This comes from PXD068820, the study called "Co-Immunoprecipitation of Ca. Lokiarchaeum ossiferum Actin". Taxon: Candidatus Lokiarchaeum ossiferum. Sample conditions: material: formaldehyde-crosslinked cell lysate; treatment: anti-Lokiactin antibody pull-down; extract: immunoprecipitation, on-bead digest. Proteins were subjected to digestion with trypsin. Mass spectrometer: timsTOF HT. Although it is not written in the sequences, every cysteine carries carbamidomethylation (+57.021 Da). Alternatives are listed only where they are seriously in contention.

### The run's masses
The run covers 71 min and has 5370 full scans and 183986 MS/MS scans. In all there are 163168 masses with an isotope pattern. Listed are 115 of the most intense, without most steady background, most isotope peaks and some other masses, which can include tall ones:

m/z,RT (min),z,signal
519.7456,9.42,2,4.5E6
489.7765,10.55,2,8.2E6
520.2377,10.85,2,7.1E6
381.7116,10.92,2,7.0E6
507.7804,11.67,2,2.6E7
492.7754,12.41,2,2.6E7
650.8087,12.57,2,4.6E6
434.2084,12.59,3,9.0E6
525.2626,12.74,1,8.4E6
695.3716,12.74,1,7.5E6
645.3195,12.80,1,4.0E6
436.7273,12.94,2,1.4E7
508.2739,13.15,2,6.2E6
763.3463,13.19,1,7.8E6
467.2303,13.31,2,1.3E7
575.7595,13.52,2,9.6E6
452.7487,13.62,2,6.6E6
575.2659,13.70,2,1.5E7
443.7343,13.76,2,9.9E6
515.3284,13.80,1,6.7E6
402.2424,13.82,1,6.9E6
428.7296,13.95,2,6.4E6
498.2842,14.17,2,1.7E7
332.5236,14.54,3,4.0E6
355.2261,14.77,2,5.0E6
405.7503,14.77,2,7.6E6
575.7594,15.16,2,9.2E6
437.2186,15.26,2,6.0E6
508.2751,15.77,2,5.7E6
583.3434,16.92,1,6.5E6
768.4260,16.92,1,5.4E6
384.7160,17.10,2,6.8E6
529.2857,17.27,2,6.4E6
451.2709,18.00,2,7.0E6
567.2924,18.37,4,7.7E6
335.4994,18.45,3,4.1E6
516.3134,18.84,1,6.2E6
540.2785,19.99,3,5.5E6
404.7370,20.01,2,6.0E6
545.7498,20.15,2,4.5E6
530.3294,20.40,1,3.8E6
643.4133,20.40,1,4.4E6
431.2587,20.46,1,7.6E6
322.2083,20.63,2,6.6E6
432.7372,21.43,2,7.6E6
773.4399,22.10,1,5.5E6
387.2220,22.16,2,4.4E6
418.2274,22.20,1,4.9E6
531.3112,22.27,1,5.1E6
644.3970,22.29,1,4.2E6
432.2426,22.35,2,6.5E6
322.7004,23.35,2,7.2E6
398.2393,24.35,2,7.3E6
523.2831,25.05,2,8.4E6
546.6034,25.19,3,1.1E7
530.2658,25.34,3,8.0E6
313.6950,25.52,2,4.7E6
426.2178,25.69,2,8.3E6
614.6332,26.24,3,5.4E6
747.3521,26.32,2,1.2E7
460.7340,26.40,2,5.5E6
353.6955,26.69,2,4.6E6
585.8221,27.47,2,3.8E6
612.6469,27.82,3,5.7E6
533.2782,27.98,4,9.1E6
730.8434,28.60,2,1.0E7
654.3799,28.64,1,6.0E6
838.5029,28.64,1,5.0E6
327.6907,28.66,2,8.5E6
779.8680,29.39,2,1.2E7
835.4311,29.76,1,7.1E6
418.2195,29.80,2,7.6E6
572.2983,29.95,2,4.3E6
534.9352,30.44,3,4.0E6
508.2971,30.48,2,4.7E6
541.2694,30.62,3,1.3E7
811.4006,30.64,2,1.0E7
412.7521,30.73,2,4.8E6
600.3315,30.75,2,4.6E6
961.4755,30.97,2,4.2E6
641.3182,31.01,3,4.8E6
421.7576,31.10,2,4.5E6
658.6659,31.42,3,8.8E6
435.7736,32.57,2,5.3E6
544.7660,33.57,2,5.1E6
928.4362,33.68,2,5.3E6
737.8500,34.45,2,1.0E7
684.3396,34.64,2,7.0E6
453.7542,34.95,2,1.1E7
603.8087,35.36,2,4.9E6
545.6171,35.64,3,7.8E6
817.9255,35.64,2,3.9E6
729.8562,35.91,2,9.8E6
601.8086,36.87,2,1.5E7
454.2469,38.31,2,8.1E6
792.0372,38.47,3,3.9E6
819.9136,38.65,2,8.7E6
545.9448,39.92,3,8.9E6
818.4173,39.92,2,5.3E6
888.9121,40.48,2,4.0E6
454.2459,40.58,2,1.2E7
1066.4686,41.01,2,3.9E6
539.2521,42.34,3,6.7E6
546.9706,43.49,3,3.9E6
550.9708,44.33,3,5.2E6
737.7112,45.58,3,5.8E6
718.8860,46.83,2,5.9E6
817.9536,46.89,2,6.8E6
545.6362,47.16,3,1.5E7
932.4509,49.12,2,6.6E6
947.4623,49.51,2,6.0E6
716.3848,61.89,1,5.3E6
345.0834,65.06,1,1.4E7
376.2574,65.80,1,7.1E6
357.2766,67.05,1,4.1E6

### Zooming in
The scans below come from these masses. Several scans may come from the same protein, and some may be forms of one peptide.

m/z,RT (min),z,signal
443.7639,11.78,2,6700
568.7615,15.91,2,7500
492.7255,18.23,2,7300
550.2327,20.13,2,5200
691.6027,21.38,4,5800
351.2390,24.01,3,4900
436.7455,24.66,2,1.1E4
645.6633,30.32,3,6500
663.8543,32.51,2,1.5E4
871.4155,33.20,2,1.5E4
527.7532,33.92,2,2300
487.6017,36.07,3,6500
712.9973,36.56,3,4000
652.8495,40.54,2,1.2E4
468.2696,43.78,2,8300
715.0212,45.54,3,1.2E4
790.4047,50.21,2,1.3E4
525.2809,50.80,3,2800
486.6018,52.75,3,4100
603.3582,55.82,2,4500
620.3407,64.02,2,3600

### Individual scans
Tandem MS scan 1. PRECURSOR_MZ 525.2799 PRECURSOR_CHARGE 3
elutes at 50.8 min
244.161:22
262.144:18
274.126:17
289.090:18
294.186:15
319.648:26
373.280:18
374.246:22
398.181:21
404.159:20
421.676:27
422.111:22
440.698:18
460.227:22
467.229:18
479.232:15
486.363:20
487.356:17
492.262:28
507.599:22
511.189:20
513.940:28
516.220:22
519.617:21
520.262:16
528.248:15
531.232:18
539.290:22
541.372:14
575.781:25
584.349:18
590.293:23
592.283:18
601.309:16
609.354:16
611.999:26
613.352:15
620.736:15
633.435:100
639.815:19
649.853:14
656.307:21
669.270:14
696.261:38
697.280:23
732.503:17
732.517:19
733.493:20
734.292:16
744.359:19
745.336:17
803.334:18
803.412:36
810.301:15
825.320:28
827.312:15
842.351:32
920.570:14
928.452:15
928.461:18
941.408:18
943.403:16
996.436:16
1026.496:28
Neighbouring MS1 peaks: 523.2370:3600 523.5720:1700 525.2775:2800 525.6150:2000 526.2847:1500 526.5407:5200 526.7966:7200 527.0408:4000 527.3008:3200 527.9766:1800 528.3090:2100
Shortlist:
* QFHDQGEVFLLLK: 0.90
Protein: HEAT repeat domain-containing protein (NEF87_002451, A0ABY6HRN5)
Matched peaks: 373.280 = y3 | 374.246 = int(FLL) | 421.676 = b7++ | 486.363 = y4 | 511.189 = b4-NH3 | 519.617 = prec-NH3+++ | 592.283 = b10-H2O++ | 633.435 = y5 | 649.853 = y11++ | 696.261 = b6-NH3 | 732.503 = y6 | 825.320 = b7-NH3 | 842.351 = b7 | 941.408 = b8

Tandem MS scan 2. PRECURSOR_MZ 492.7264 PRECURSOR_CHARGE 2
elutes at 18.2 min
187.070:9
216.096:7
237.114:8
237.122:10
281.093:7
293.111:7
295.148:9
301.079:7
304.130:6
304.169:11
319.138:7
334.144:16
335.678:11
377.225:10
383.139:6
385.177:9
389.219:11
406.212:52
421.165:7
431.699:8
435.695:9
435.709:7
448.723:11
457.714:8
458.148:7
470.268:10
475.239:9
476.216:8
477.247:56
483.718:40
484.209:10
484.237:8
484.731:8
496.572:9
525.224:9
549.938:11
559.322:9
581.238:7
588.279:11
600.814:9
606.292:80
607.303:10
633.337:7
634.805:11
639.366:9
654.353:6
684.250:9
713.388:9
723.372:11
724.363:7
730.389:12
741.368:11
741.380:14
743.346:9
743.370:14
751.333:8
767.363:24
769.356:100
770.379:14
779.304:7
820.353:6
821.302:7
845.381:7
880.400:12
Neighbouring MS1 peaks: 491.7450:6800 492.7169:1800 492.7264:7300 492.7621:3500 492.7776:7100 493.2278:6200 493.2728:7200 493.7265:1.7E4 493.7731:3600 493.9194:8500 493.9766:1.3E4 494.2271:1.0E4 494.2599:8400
Shortlist:
* NTYEAGMAK: 0.90
Protein: DNA-directed RNA polymerase subunit beta (NEF87_002137, A0ABY6HSL7)
Matched peaks: 216.096 = b2 | 293.111 = int(YE) | 385.177 = y7++ | 406.212 = y4 | 435.709 = y8++ | 477.247 = y5 | 483.718 = prec-H2O++ | 484.209 = prec-NH3++ | 588.279 = y6-H2O | 606.292 = y6 | 751.333 = y7-H2O | 769.356 = y7 | 821.302 = b8-NH3

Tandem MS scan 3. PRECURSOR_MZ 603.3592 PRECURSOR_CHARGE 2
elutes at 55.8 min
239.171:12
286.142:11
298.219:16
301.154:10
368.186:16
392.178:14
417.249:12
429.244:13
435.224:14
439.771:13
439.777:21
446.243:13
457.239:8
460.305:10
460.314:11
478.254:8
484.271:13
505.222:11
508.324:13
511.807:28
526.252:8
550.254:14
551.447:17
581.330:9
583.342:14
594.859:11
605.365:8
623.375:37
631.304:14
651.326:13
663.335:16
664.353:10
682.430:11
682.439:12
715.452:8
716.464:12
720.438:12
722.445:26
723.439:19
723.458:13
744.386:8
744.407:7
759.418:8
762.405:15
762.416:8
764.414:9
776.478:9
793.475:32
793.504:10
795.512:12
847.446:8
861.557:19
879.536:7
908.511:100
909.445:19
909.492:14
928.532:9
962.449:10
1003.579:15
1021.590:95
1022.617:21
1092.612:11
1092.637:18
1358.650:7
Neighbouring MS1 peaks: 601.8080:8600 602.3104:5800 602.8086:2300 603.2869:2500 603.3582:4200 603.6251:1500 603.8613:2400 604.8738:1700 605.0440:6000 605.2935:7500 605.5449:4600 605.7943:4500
Shortlist:
* LALDAVYTVLK: 0.99
Protein: HEAT repeat domain-containing protein (NEF87_002451, A0ABY6HRN5)
Matched peaks: 286.142 = int(DAV) | 435.224 = int(AVYT) | 446.243 = y8-NH3++ | 460.314 = y4 | 484.271 = b5 | 583.342 = b6 | 594.859 = prec-NH3++ | 605.365 = y5-H2O | 623.375 = y5 | 722.445 = y6 | 793.475 = y7 | 847.446 = b8 | 908.511 = y8 | 928.532 = b9-H2O | 1003.579 = y9-H2O | 1021.590 = y9 | 1092.637 = y10

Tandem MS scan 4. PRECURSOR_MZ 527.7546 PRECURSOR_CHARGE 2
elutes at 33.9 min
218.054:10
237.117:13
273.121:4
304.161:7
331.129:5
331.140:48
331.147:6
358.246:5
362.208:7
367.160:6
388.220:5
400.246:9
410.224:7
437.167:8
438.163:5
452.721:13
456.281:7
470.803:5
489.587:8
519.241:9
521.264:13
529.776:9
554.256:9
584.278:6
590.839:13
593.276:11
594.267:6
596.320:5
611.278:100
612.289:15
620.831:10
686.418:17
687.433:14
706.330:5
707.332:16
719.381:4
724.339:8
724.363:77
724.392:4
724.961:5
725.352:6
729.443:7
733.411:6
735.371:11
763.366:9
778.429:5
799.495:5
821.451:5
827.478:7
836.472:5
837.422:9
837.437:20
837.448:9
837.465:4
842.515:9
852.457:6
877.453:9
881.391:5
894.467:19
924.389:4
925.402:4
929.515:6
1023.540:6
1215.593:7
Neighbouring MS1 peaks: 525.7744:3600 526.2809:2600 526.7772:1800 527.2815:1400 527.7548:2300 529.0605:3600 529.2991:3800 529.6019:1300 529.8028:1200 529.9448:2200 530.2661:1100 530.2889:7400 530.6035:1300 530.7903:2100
Shortlist:
* CGLLGTYDR: 0.99
Protein: DNA-directed RNA polymerase subunit beta (NEF87_002137, A0ABY6HSL7)
Matched peaks: 273.121 = y2-NH3 | 331.140 = b3 | 410.224 = y7-H2O++ | 437.167 = int(GTYD) | 519.241 = prec-NH3++ | 554.256 = y4 | 611.278 = y5 | 707.332 = y6-NH3 | 724.363 = y6 | 837.448 = y7 | 894.467 = y8

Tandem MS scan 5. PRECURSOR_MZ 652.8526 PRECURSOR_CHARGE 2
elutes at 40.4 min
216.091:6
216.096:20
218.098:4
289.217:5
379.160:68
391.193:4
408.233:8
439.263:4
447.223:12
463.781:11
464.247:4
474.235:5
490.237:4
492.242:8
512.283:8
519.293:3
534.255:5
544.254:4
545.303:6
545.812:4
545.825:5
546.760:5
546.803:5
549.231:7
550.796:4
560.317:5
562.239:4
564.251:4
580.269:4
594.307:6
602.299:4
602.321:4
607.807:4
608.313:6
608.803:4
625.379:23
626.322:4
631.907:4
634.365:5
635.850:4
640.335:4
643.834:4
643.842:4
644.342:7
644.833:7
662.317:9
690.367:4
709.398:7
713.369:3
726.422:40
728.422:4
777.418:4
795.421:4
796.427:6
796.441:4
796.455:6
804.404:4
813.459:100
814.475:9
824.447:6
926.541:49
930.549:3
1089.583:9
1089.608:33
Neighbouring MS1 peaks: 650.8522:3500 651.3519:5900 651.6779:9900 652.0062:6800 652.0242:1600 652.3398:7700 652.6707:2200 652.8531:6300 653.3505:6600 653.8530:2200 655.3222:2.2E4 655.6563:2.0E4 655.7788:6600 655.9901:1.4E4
Shortlist:
* TNYISTLSHLR: 0.99
Protein: DNA-directed RNA polymerase subunit beta (NEF87_002137, A0ABY6HSL7)
Matched peaks: 216.096 = b2 | 379.160 = b3 | 391.193 = int(NYI) | 408.233 = y3-NH3 | 463.781 = y8++ | 464.247 = a4 | 474.235 = b4-H2O | 492.242 = b4 | 545.303 = y9++ | 602.321 = y10++ | 625.379 = y5 | 643.842 = prec-H2O++ | 644.342 = prec-NH3++ | 662.317 = b6-H2O | 709.398 = y6-NH3 | 726.422 = y6 | 796.427 = y7-NH3 | 813.459 = y7 | 926.541 = y8 | 1089.608 = y9

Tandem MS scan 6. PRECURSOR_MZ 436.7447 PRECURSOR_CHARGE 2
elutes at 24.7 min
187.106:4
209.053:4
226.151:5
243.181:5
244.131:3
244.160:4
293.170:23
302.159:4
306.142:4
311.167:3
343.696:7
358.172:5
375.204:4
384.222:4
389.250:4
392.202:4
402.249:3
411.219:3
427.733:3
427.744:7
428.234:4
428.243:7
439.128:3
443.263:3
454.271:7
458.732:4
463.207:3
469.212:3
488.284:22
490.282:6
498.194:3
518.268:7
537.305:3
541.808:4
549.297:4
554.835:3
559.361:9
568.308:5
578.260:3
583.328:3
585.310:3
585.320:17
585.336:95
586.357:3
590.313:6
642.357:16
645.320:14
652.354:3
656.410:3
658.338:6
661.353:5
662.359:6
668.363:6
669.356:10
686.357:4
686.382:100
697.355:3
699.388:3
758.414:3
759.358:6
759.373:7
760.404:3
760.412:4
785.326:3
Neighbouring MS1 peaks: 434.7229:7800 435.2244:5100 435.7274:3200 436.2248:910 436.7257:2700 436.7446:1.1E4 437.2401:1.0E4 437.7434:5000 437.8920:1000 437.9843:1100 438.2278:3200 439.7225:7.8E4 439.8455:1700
Shortlist:
* SVTPLEAR: 0.98
Protein: DNA-directed RNA polymerase subunit beta (NEF87_002137, A0ABY6HSL7)
Matched peaks: 187.106 = b2 | 293.170 = y5++ | 343.696 = y6++ | 358.172 = y3-NH3 | 375.204 = y3 | 384.222 = y7-H2O++ | 427.744 = prec-H2O++ | 428.234 = prec-NH3++ | 428.243 = prec-H2O++ isotope | 488.284 = y4 | 568.308 = y5-NH3 | 585.336 = y5 | 668.363 = y6-H2O | 669.356 = y6-NH3 | 686.382 = y6

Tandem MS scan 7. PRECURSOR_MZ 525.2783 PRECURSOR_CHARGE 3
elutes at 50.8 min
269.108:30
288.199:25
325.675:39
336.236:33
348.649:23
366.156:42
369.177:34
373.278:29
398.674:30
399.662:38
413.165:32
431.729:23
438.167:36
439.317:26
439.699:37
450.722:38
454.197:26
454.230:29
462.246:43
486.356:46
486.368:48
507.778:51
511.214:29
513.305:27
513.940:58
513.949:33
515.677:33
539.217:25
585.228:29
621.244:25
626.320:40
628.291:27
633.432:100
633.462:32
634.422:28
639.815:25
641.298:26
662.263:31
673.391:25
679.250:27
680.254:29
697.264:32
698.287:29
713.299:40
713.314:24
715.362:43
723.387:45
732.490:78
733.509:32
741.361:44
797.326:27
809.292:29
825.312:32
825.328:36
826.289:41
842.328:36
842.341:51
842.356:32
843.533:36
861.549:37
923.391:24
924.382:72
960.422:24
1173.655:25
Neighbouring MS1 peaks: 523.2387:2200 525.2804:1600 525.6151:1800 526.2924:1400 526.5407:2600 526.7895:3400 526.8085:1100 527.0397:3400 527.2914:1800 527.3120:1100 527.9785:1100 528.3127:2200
The same precursor as scan 1 and at about the same time. Recurring here: that scan's b7, y3, y4, y5 and y6.
Shortlist:
* QFHDQGEVFLLLK: 0.99
Protein: HEAT repeat domain-containing protein (NEF87_002451, A0ABY6HRN5)
Matched peaks: 373.278 = y3 | 413.165 = b7-NH3++ | 486.368 = y4 | 633.432 = y5 | 713.299 = b6 | 723.387 = y12++ | 732.490 = y6 | 825.312 = b7-NH3 | 842.341 = b7 | 843.533 = y7-H2O | 861.549 = y7 | 923.391 = b8-H2O | 924.382 = b8-NH3

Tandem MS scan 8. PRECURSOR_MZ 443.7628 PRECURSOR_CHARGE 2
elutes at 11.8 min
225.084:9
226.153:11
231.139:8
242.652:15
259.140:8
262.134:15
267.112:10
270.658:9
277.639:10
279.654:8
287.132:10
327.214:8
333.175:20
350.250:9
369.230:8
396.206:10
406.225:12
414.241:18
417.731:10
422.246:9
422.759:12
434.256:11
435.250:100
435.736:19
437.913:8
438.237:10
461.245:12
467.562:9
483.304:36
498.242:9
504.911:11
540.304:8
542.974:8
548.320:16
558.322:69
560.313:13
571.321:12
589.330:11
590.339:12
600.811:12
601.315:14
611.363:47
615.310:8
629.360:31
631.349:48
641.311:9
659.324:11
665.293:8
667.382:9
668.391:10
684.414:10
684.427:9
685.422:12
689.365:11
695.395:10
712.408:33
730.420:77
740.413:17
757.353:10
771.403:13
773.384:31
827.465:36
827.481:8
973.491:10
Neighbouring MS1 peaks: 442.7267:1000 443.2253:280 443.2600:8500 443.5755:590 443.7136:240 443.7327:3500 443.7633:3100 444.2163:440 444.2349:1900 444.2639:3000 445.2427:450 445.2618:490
Shortlist:
* RVAVGQTR: 0.99
Protein: DNA-directed RNA polymerase subunit beta (NEF87_002137, A0ABY6HSL7)
Matched peaks: 259.140 = y2-NH3 | 287.132 = int(GQT) | 327.214 = b3 | 435.250 = prec-NH3++ | 461.245 = y4 | 483.304 = b5 | 560.313 = y5 | 611.363 = b6 | 631.349 = y6 | 684.414 = a7 | 712.408 = b7 | 730.420 = y7

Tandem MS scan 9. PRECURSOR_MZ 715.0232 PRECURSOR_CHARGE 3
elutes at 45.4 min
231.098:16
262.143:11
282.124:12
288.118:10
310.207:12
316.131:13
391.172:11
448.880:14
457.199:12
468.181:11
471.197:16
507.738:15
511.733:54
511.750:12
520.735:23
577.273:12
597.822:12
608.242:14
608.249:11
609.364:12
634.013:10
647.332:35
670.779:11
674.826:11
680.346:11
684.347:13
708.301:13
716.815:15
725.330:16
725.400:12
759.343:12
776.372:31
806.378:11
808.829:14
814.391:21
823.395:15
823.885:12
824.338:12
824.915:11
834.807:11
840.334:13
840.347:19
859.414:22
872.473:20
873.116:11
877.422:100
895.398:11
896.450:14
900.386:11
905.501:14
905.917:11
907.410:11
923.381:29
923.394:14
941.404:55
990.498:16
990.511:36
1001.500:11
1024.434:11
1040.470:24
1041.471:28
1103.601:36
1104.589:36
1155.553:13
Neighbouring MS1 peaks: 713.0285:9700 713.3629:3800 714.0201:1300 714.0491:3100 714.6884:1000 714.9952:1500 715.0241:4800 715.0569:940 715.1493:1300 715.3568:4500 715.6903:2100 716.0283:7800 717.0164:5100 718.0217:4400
Shortlist:
* HSENGTVDTVIITETLDGNK: 0.90
Protein: DNA-directed RNA polymerase subunit beta (NEF87_002137, A0ABY6HSL7)
Matched peaks: 231.098 = int(TE) | 468.181 = b4 | 471.197 = b9++ | 511.733 = b10-H2O++ | 520.735 = b10++ | 577.273 = b11++ | 608.242 = b6-H2O | 647.332 = y6 | 684.347 = b13++ | 708.301 = b7-NH3 | 725.330 = b7 | 759.343 = y7-NH3 | 776.372 = y7 | 840.347 = b8 | 859.414 = y8-H2O | 877.422 = y8 | 923.381 = b9-H2O | 941.404 = b9 | 990.511 = y9 | 1040.470 = b10 | 1041.471 = b10 isotope | 1103.601 = y10

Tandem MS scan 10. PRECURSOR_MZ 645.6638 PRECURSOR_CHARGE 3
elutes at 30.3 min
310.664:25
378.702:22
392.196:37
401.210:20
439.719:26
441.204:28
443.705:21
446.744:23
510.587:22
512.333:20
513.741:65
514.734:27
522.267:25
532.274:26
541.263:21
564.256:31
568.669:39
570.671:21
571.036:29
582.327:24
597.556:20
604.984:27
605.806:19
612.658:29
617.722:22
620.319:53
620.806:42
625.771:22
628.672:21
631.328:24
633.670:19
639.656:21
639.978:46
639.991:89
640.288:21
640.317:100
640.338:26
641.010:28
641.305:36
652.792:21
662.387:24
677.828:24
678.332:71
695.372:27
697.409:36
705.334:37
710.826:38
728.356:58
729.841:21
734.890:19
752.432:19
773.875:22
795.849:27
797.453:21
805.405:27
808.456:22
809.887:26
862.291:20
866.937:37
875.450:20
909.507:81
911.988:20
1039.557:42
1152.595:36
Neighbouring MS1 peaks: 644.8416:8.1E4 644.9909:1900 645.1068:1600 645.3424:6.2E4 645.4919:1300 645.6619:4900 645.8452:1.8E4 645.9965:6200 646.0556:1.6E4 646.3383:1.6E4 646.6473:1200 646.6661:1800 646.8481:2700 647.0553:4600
Shortlist:
* TQRPHYNETINTYIGK: 0.99
Protein: DNA-directed RNA polymerase subunit beta (NEF87_002137, A0ABY6HSL7)
Matched peaks: 310.664 = b5++ | 392.196 = b6++ | 446.744 = y8-NH3++ | 513.741 = b8++ | 564.256 = b9++ | 620.319 = b5 | 620.806 = b10++ | 639.656 = prec-H2O+++ | 639.991 = prec-NH3+++ | 677.828 = b11++ | 695.372 = y6 | 728.356 = b12++ | 808.456 = y7 | 809.887 = b13++ | 909.507 = y8 | 1152.595 = y10

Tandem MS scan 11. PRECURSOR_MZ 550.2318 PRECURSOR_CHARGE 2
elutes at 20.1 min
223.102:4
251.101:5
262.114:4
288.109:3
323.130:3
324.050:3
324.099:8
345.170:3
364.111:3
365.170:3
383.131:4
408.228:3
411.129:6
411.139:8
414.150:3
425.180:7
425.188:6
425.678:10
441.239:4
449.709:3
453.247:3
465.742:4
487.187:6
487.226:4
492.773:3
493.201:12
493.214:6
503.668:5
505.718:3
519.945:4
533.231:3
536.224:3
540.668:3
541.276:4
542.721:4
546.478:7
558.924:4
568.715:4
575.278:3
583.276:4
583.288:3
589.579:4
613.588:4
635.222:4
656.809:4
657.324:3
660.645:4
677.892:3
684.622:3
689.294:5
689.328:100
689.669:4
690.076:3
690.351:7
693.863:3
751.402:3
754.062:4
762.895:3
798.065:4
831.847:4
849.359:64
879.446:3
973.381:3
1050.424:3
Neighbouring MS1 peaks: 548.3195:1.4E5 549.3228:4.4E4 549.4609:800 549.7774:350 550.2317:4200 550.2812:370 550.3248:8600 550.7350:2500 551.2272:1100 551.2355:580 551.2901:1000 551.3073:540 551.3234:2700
Shortlist:
* SYCPVCGEK: 0.85
Protein: DNA-directed RNA polymerase subunit beta (NEF87_002137, A0ABY6HSL7)
Matched peaks: 251.101 = b2 | 324.099 = int(YC) | 345.170 = y6++ | 383.131 = a3 | 411.129 = b3 | 425.180 = y7++ | 493.201 = y4 | 689.328 = y6 | 849.359 = y7

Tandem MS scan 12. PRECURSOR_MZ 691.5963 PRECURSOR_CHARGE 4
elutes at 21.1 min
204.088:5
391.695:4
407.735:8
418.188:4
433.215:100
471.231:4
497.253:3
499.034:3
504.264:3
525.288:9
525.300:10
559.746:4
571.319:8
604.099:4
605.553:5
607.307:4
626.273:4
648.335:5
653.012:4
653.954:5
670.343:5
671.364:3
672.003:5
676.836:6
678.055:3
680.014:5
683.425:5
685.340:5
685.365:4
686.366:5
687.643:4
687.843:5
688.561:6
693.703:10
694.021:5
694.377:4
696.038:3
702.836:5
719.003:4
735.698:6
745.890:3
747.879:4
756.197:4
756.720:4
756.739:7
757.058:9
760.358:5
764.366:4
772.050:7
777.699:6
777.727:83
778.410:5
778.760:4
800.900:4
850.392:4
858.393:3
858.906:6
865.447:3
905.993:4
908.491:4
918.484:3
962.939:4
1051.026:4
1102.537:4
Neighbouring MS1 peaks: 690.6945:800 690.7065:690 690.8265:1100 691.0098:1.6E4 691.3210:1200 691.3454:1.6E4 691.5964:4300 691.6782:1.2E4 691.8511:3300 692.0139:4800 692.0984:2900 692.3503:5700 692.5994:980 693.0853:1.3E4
Shortlist: no peptide assigned

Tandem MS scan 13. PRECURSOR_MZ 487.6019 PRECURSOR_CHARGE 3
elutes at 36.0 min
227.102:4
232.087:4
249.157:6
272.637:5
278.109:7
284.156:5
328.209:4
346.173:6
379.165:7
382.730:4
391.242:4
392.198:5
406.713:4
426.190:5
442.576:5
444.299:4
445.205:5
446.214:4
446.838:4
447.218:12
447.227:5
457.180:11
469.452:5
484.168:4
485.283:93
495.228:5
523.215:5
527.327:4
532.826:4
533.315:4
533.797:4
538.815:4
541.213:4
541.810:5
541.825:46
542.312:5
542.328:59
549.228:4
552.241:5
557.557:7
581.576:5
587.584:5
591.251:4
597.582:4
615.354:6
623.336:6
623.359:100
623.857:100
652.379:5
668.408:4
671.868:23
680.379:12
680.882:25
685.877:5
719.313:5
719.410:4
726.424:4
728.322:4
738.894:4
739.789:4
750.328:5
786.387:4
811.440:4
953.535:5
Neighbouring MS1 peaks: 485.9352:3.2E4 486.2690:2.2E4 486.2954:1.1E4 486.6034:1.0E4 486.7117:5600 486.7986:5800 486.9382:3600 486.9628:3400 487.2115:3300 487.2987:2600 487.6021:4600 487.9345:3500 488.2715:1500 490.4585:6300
Relative to scan 5, the neutral mass is about 156.09 Da heavier. Recurring here: that scan's b3. Shifted by that mass, divided by the ion's charge: scan 5's y8++ to 541.825 (y9++ here), y9++ to 623.359 (y10++ here), y10++ to 680.379 (y11++ here).
Shortlist:
* TNYISTLSHLRR: 0.99
Protein: DNA-directed RNA polymerase subunit beta (NEF87_002137, A0ABY6HSL7)
Matched peaks: 379.165 = b3 | 382.730 = y6-NH3++ | 391.242 = y6++ | 444.299 = y3 | 485.283 = y8++ | 532.826 = y9-H2O++ | 533.315 = y9-NH3++ | 541.825 = y9++ | 542.328 = y9++ isotope | 623.359 = y10++ | 623.857 = y10++ isotope | 668.408 = y5 | 671.868 = y11-NH3++ | 680.379 = y11++

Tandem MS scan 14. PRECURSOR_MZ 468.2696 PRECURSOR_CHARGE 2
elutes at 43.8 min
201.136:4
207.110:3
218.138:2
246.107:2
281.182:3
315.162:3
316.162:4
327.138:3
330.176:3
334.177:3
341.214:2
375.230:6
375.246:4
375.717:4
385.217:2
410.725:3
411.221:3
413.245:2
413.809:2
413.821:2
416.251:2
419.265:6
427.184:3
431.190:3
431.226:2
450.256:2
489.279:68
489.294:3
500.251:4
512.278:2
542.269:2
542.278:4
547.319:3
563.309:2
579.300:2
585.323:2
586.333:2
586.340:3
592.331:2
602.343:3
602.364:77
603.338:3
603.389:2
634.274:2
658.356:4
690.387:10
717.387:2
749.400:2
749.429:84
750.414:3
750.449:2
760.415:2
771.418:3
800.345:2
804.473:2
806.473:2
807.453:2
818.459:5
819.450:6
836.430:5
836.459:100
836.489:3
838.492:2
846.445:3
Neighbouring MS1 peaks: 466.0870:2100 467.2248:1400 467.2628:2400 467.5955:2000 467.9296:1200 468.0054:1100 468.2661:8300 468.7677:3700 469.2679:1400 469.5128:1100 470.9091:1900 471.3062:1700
Shortlist:
* VSFLNLSR: 0.99
Protein: DNA-directed RNA polymerase subunit beta (NEF87_002137, A0ABY6HSL7)
Matched peaks: 316.162 = b3-H2O | 334.177 = b3 | 375.230 = y3 | 489.279 = y4 | 602.364 = y5 | 749.429 = y6 | 818.459 = y7-H2O | 819.450 = y7-NH3 | 836.459 = y7

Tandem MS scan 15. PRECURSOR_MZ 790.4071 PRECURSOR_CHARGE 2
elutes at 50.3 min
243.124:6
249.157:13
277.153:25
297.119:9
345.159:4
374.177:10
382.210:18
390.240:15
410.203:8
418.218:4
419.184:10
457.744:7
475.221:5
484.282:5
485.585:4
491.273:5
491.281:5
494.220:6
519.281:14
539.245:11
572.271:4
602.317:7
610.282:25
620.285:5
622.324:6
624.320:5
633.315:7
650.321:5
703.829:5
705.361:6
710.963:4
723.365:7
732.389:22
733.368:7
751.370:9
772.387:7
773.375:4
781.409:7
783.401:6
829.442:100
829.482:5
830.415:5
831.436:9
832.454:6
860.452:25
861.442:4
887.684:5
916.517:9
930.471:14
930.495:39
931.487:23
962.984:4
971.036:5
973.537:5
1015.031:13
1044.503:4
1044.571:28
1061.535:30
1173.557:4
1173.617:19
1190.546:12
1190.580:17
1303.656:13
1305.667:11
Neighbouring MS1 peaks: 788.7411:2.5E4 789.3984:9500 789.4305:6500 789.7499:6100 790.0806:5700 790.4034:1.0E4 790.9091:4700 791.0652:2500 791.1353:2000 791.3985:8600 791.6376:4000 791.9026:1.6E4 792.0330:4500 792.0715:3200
Shortlist:
* IYLEMTPVTIDER: 0.99
Protein: DNA-directed RNA polymerase subunit beta (NEF87_002137, A0ABY6HSL7)
Matched peaks: 249.157 = a2 | 277.153 = b2 | 374.177 = int(LEM) | 390.240 = b3 | 419.184 = y3 | 475.221 = int(LEMT) | 519.281 = b4 | 622.324 = a5 | 633.315 = y5 | 650.321 = b5 | 732.389 = y6 | 733.368 = b6-H2O | 751.370 = b6 | 781.409 = prec-H2O++ | 829.442 = y7 | 830.415 = b7-H2O | 930.495 = y8 | 1044.503 = y9-NH3 | 1061.535 = y9 | 1173.557 = y10-NH3 | 1190.580 = y10 | 1303.656 = y11

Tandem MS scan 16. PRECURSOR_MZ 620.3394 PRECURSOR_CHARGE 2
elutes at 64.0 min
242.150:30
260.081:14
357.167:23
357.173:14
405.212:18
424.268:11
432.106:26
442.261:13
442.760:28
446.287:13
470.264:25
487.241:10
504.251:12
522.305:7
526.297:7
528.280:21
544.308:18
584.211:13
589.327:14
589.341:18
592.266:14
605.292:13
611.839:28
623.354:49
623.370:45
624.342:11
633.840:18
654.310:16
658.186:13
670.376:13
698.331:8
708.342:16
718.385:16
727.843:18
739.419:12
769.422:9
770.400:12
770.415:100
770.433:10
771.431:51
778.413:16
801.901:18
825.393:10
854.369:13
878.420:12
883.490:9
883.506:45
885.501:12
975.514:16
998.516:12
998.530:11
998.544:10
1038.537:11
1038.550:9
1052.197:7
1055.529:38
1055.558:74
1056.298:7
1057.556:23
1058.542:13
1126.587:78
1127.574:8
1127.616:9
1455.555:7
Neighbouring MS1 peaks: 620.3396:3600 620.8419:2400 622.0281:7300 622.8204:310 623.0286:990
Shortlist:
* LAGDLFTSLFR: 0.99
Protein: DNA-directed RNA polymerase subunit beta (NEF87_002137, A0ABY6HSL7)
Matched peaks: 242.150 = b3 | 357.173 = b4 | 442.261 = y7++ | 470.264 = b5 | 522.305 = y4 | 528.280 = y9++ | 611.839 = prec-NH3++ | 623.354 = y5 | 718.385 = b7 | 770.415 = y6 | 883.506 = y7 | 998.530 = y8 | 1038.537 = y9-NH3 | 1055.558 = y9 | 1126.587 = y10

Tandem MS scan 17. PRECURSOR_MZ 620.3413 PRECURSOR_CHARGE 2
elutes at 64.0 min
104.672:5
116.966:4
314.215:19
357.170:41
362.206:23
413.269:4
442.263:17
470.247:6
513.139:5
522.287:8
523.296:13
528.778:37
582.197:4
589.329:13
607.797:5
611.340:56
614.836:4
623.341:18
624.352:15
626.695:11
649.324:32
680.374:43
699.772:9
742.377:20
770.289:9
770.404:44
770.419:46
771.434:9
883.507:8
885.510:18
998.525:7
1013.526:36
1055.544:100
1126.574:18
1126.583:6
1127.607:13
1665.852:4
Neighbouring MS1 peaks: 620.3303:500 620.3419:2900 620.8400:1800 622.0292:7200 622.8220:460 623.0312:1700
Same precursor as scan 16 and at about the same time. The peaks in common include scan 16's b4, y5, y6, y7, y7++, y8, y9 and y10.
Shortlist:
* LAGDLFTSLFR: 0.99
Protein: DNA-directed RNA polymerase subunit beta (NEF87_002137, A0ABY6HSL7)
Matched peaks: 357.170 = b4 | 362.206 = int(LFT) | 442.263 = y7++ | 611.340 = prec-H2O++ | 623.341 = y5 | 770.419 = y6 | 883.507 = y7 | 998.525 = y8 | 1055.544 = y9 | 1126.583 = y10

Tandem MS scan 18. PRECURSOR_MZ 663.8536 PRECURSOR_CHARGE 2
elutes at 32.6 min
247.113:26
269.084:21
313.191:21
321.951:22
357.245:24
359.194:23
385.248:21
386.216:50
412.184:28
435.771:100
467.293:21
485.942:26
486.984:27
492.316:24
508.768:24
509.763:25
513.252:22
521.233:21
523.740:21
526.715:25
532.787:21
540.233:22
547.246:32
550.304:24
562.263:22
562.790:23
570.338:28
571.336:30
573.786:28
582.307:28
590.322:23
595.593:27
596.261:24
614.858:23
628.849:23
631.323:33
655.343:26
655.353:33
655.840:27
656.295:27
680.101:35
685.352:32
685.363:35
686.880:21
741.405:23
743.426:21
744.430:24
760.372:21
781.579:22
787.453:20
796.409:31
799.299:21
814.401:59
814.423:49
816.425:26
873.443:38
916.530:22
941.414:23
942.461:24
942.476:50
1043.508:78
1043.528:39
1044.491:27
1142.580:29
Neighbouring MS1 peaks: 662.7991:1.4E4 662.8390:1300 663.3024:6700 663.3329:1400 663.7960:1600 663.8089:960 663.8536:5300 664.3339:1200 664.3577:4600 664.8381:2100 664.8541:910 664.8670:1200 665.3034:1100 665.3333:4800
Shortlist:
* ALVTQEDLAPNR: 0.99
Protein: DNA-directed RNA polymerase subunit beta (NEF87_002137, A0ABY6HSL7)
Matched peaks: 385.248 = b4 | 386.216 = y3 | 513.252 = y9-H2O++ | 562.790 = y10-H2O++ | 570.338 = y5 | 655.343 = prec-NH3++ | 655.840 = prec-NH3++ isotope | 685.363 = y6 | 796.409 = y7-H2O | 814.401 = y7 | 942.461 = y8 | 1043.508 = y9 | 1142.580 = y10

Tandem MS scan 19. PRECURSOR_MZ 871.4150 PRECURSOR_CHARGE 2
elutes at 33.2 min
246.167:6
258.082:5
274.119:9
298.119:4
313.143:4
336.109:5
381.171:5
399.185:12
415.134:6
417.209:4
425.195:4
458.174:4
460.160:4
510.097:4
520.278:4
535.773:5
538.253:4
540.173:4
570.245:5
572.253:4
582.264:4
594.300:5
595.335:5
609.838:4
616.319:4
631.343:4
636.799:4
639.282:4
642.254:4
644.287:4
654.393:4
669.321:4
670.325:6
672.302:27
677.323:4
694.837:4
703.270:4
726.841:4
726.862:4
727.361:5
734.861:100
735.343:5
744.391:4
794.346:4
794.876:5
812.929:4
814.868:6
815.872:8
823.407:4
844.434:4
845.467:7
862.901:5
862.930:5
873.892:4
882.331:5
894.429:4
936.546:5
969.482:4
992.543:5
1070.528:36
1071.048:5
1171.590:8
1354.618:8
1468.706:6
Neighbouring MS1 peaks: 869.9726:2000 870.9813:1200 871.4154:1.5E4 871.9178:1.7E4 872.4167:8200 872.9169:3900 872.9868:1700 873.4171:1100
Shortlist:
* ICPAETPEGPNCGLVK: 0.90
Protein: DNA-directed RNA polymerase subunit beta (NEF87_002137, A0ABY6HSL7)
Matched peaks: 274.119 = b2 | 399.185 = int(PAET) | 458.174 = int(CPAE) | 535.773 = y10++ | 672.302 = b6 | 677.323 = y13-H2O++ | 734.861 = y14++ | 814.868 = y15++ | 844.434 = y8 | 862.901 = prec-NH3++ | 1070.528 = y10 | 1171.590 = y11 | 1354.618 = y13-NH3 | 1468.706 = y14

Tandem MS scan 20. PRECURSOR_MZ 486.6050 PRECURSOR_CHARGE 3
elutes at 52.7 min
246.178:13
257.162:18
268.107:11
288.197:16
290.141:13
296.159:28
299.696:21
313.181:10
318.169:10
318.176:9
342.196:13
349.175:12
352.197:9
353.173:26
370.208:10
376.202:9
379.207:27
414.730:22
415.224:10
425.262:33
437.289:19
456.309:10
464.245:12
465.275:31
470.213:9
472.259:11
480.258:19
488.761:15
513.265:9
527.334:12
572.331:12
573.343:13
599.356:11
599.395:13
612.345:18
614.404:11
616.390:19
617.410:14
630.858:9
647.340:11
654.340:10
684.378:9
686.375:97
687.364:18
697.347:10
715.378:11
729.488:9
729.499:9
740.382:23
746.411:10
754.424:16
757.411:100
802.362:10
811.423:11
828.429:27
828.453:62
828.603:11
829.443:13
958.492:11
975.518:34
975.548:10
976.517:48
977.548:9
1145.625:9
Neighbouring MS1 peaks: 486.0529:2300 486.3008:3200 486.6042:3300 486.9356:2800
Shortlist:
* QALGIFAANFHLR: 0.99
Protein: DNA-directed RNA polymerase subunit beta (NEF87_002137, A0ABY6HSL7)
Matched peaks: 296.159 = b3-NH3 | 352.197 = b4-H2O | 370.208 = b4 | 379.207 = y6++ | 414.730 = y7++ | 425.262 = y3 | 470.213 = int(ANFH) | 572.331 = y4 | 612.345 = b6-H2O | 684.378 = b7-NH3 | 686.375 = y5 | 740.382 = y6-NH3 | 754.424 = b8-H2O | 757.411 = y6 | 811.423 = y7-NH3 | 828.453 = y7 | 958.492 = y8-NH3 | 975.518 = y8 | 1145.625 = y10

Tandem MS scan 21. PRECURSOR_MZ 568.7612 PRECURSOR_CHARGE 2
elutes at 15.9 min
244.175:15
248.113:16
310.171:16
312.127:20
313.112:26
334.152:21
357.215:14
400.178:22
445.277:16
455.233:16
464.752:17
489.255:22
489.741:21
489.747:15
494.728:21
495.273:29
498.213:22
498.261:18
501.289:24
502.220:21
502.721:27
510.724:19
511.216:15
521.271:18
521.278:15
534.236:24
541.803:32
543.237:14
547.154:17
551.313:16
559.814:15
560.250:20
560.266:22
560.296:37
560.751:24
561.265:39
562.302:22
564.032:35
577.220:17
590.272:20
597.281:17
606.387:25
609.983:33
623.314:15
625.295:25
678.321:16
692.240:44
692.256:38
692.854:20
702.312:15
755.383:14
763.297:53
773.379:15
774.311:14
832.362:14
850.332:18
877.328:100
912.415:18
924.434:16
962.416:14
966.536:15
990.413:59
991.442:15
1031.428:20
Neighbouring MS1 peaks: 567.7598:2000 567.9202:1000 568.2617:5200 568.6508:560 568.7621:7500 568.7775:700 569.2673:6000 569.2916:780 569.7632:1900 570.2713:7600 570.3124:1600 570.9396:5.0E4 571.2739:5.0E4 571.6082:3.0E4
Shortlist:
* MRECDANLK: 0.75
Protein: HEAT repeat domain-containing protein (NEF87_002451, A0ABY6HRN5), if the peptide is right
Matched peaks: 357.215 = y3-NH3 | 445.277 = y4 | 494.728 = y8-NH3++ | 560.250 = prec-NH3++ | 560.296 = y5 | 560.751 = prec-NH3++ isotope | 577.220 = b4 | 692.256 = b5 | 702.312 = y6-H2O | 763.297 = b6 | 832.362 = y7-NH3 | 877.328 = b7 | 962.416 = a8 | 990.413 = b8

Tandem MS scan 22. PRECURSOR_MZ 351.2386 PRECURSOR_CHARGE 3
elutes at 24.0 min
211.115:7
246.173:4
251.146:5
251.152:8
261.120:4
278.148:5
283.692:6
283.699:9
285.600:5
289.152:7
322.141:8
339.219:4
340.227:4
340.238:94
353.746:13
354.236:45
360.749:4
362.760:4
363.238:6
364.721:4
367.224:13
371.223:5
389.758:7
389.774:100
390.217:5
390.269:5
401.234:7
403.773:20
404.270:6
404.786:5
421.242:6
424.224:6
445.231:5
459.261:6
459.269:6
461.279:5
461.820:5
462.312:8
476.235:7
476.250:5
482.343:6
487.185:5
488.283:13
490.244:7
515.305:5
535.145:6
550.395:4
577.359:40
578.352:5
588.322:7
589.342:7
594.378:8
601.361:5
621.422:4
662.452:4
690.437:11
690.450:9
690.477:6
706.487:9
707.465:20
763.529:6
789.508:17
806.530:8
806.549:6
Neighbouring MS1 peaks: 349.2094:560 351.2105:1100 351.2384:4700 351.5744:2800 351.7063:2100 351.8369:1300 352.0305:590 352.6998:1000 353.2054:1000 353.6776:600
Shortlist: unidentified

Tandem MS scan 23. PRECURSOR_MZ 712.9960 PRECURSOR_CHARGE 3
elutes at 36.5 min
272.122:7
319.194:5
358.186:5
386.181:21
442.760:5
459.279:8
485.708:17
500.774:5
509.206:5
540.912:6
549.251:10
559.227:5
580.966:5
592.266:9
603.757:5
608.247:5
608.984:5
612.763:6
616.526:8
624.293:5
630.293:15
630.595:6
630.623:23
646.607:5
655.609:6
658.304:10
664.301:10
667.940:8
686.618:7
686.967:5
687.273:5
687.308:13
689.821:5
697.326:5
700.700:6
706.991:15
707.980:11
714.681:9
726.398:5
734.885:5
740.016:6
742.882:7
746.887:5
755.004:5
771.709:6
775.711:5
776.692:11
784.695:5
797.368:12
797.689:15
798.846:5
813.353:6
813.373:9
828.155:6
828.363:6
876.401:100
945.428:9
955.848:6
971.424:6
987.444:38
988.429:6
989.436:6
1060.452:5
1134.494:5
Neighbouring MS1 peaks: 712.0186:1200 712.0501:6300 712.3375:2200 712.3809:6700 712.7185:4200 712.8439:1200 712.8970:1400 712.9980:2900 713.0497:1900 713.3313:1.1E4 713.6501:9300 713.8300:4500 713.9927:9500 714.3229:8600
Shortlist:
* FTHPYDDFDDLSQPQRR: 0.60
Protein: DNA-directed RNA polymerase subunit beta (NEF87_002137, A0ABY6HSL7), if the peptide is right
Matched peaks: 358.186 = a3 | 386.181 = b3 | 442.760 = y7++ | 459.279 = y3 | 630.293 = y15+++ | 630.623 = y15+++ isotope | 706.991 = prec-H2O+++ | 876.401 = y14++

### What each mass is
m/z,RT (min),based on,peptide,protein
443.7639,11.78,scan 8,RVAVGQTR,DNA-directed RNA polymerase subunit beta (A0ABY6HSL7)
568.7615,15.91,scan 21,MRECDANLK (uncertain),"HEAT repeat domain-containing protein (A0ABY6HRN5), if the peptide is right"
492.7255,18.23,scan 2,NTYEAGMAK,DNA-directed RNA polymerase subunit beta (A0ABY6HSL7)
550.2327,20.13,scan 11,SYCPVCGEK,DNA-directed RNA polymerase subunit beta (A0ABY6HSL7)
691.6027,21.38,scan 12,unknown,-
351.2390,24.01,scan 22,unknown,-
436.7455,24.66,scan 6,SVTPLEAR,DNA-directed RNA polymerase subunit beta (A0ABY6HSL7)
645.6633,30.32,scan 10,TQRPHYNETINTYIGK,DNA-directed RNA polymerase subunit beta (A0ABY6HSL7)
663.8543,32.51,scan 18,ALVTQEDLAPNR,DNA-directed RNA polymerase subunit beta (A0ABY6HSL7)
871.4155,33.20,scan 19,ICPAETPEGPNCGLVK,DNA-directed RNA polymerase subunit beta (A0ABY6HSL7)
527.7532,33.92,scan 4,CGLLGTYDR,DNA-directed RNA polymerase subunit beta (A0ABY6HSL7)
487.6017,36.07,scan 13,TNYISTLSHLRR,DNA-directed RNA polymerase subunit beta (A0ABY6HSL7)
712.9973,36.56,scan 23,FTHPYDDFDDLSQPQRR (uncertain),"DNA-directed RNA polymerase subunit beta (A0ABY6HSL7), if the peptide is right"
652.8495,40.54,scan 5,TNYISTLSHLR,DNA-directed RNA polymerase subunit beta (A0ABY6HSL7)
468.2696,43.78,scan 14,VSFLNLSR,DNA-directed RNA polymerase subunit beta (A0ABY6HSL7)
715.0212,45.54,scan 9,HSENGTVDTVIITETLDGNK,DNA-directed RNA polymerase subunit beta (A0ABY6HSL7)
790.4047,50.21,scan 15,IYLEMTPVTIDER,DNA-directed RNA polymerase subunit beta (A0ABY6HSL7)
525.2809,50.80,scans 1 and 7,QFHDQGEVFLLLK,HEAT repeat domain-containing protein (A0ABY6HRN5)
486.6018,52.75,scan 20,QALGIFAANFHLR,DNA-directed RNA polymerase subunit beta (A0ABY6HSL7)
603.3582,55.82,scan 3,LALDAVYTVLK,HEAT repeat domain-containing protein (A0ABY6HRN5)
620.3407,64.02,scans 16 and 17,LAGDLFTSLFR,DNA-directed RNA polymerase subunit beta (A0ABY6HSL7)

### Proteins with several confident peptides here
- Scans 1, 3 and 7: 2 peptides of HEAT repeat domain-containing protein (NEF87_002451, A0ABY6HRN5). These scans cover residues 585-595 and 1103-1115 of its 1193 residues. Scan 21 may belong here too.
- Scans 2, 4, 5, 6, 8, 9, 10, 11, 13, 14, 15, 16, 17, 18, 19 and 20: 15 peptides of DNA-directed RNA polymerase subunit beta (NEF87_002137, A0ABY6HSL7). These scans cover residues 87-94, 104-132, 175-186, 297-304, 367-385, 439-450, 475-490, 675-696, 852-871, 1075-1083 and 1088-1096 of its 1130 residues. Scan 23 may belong here too.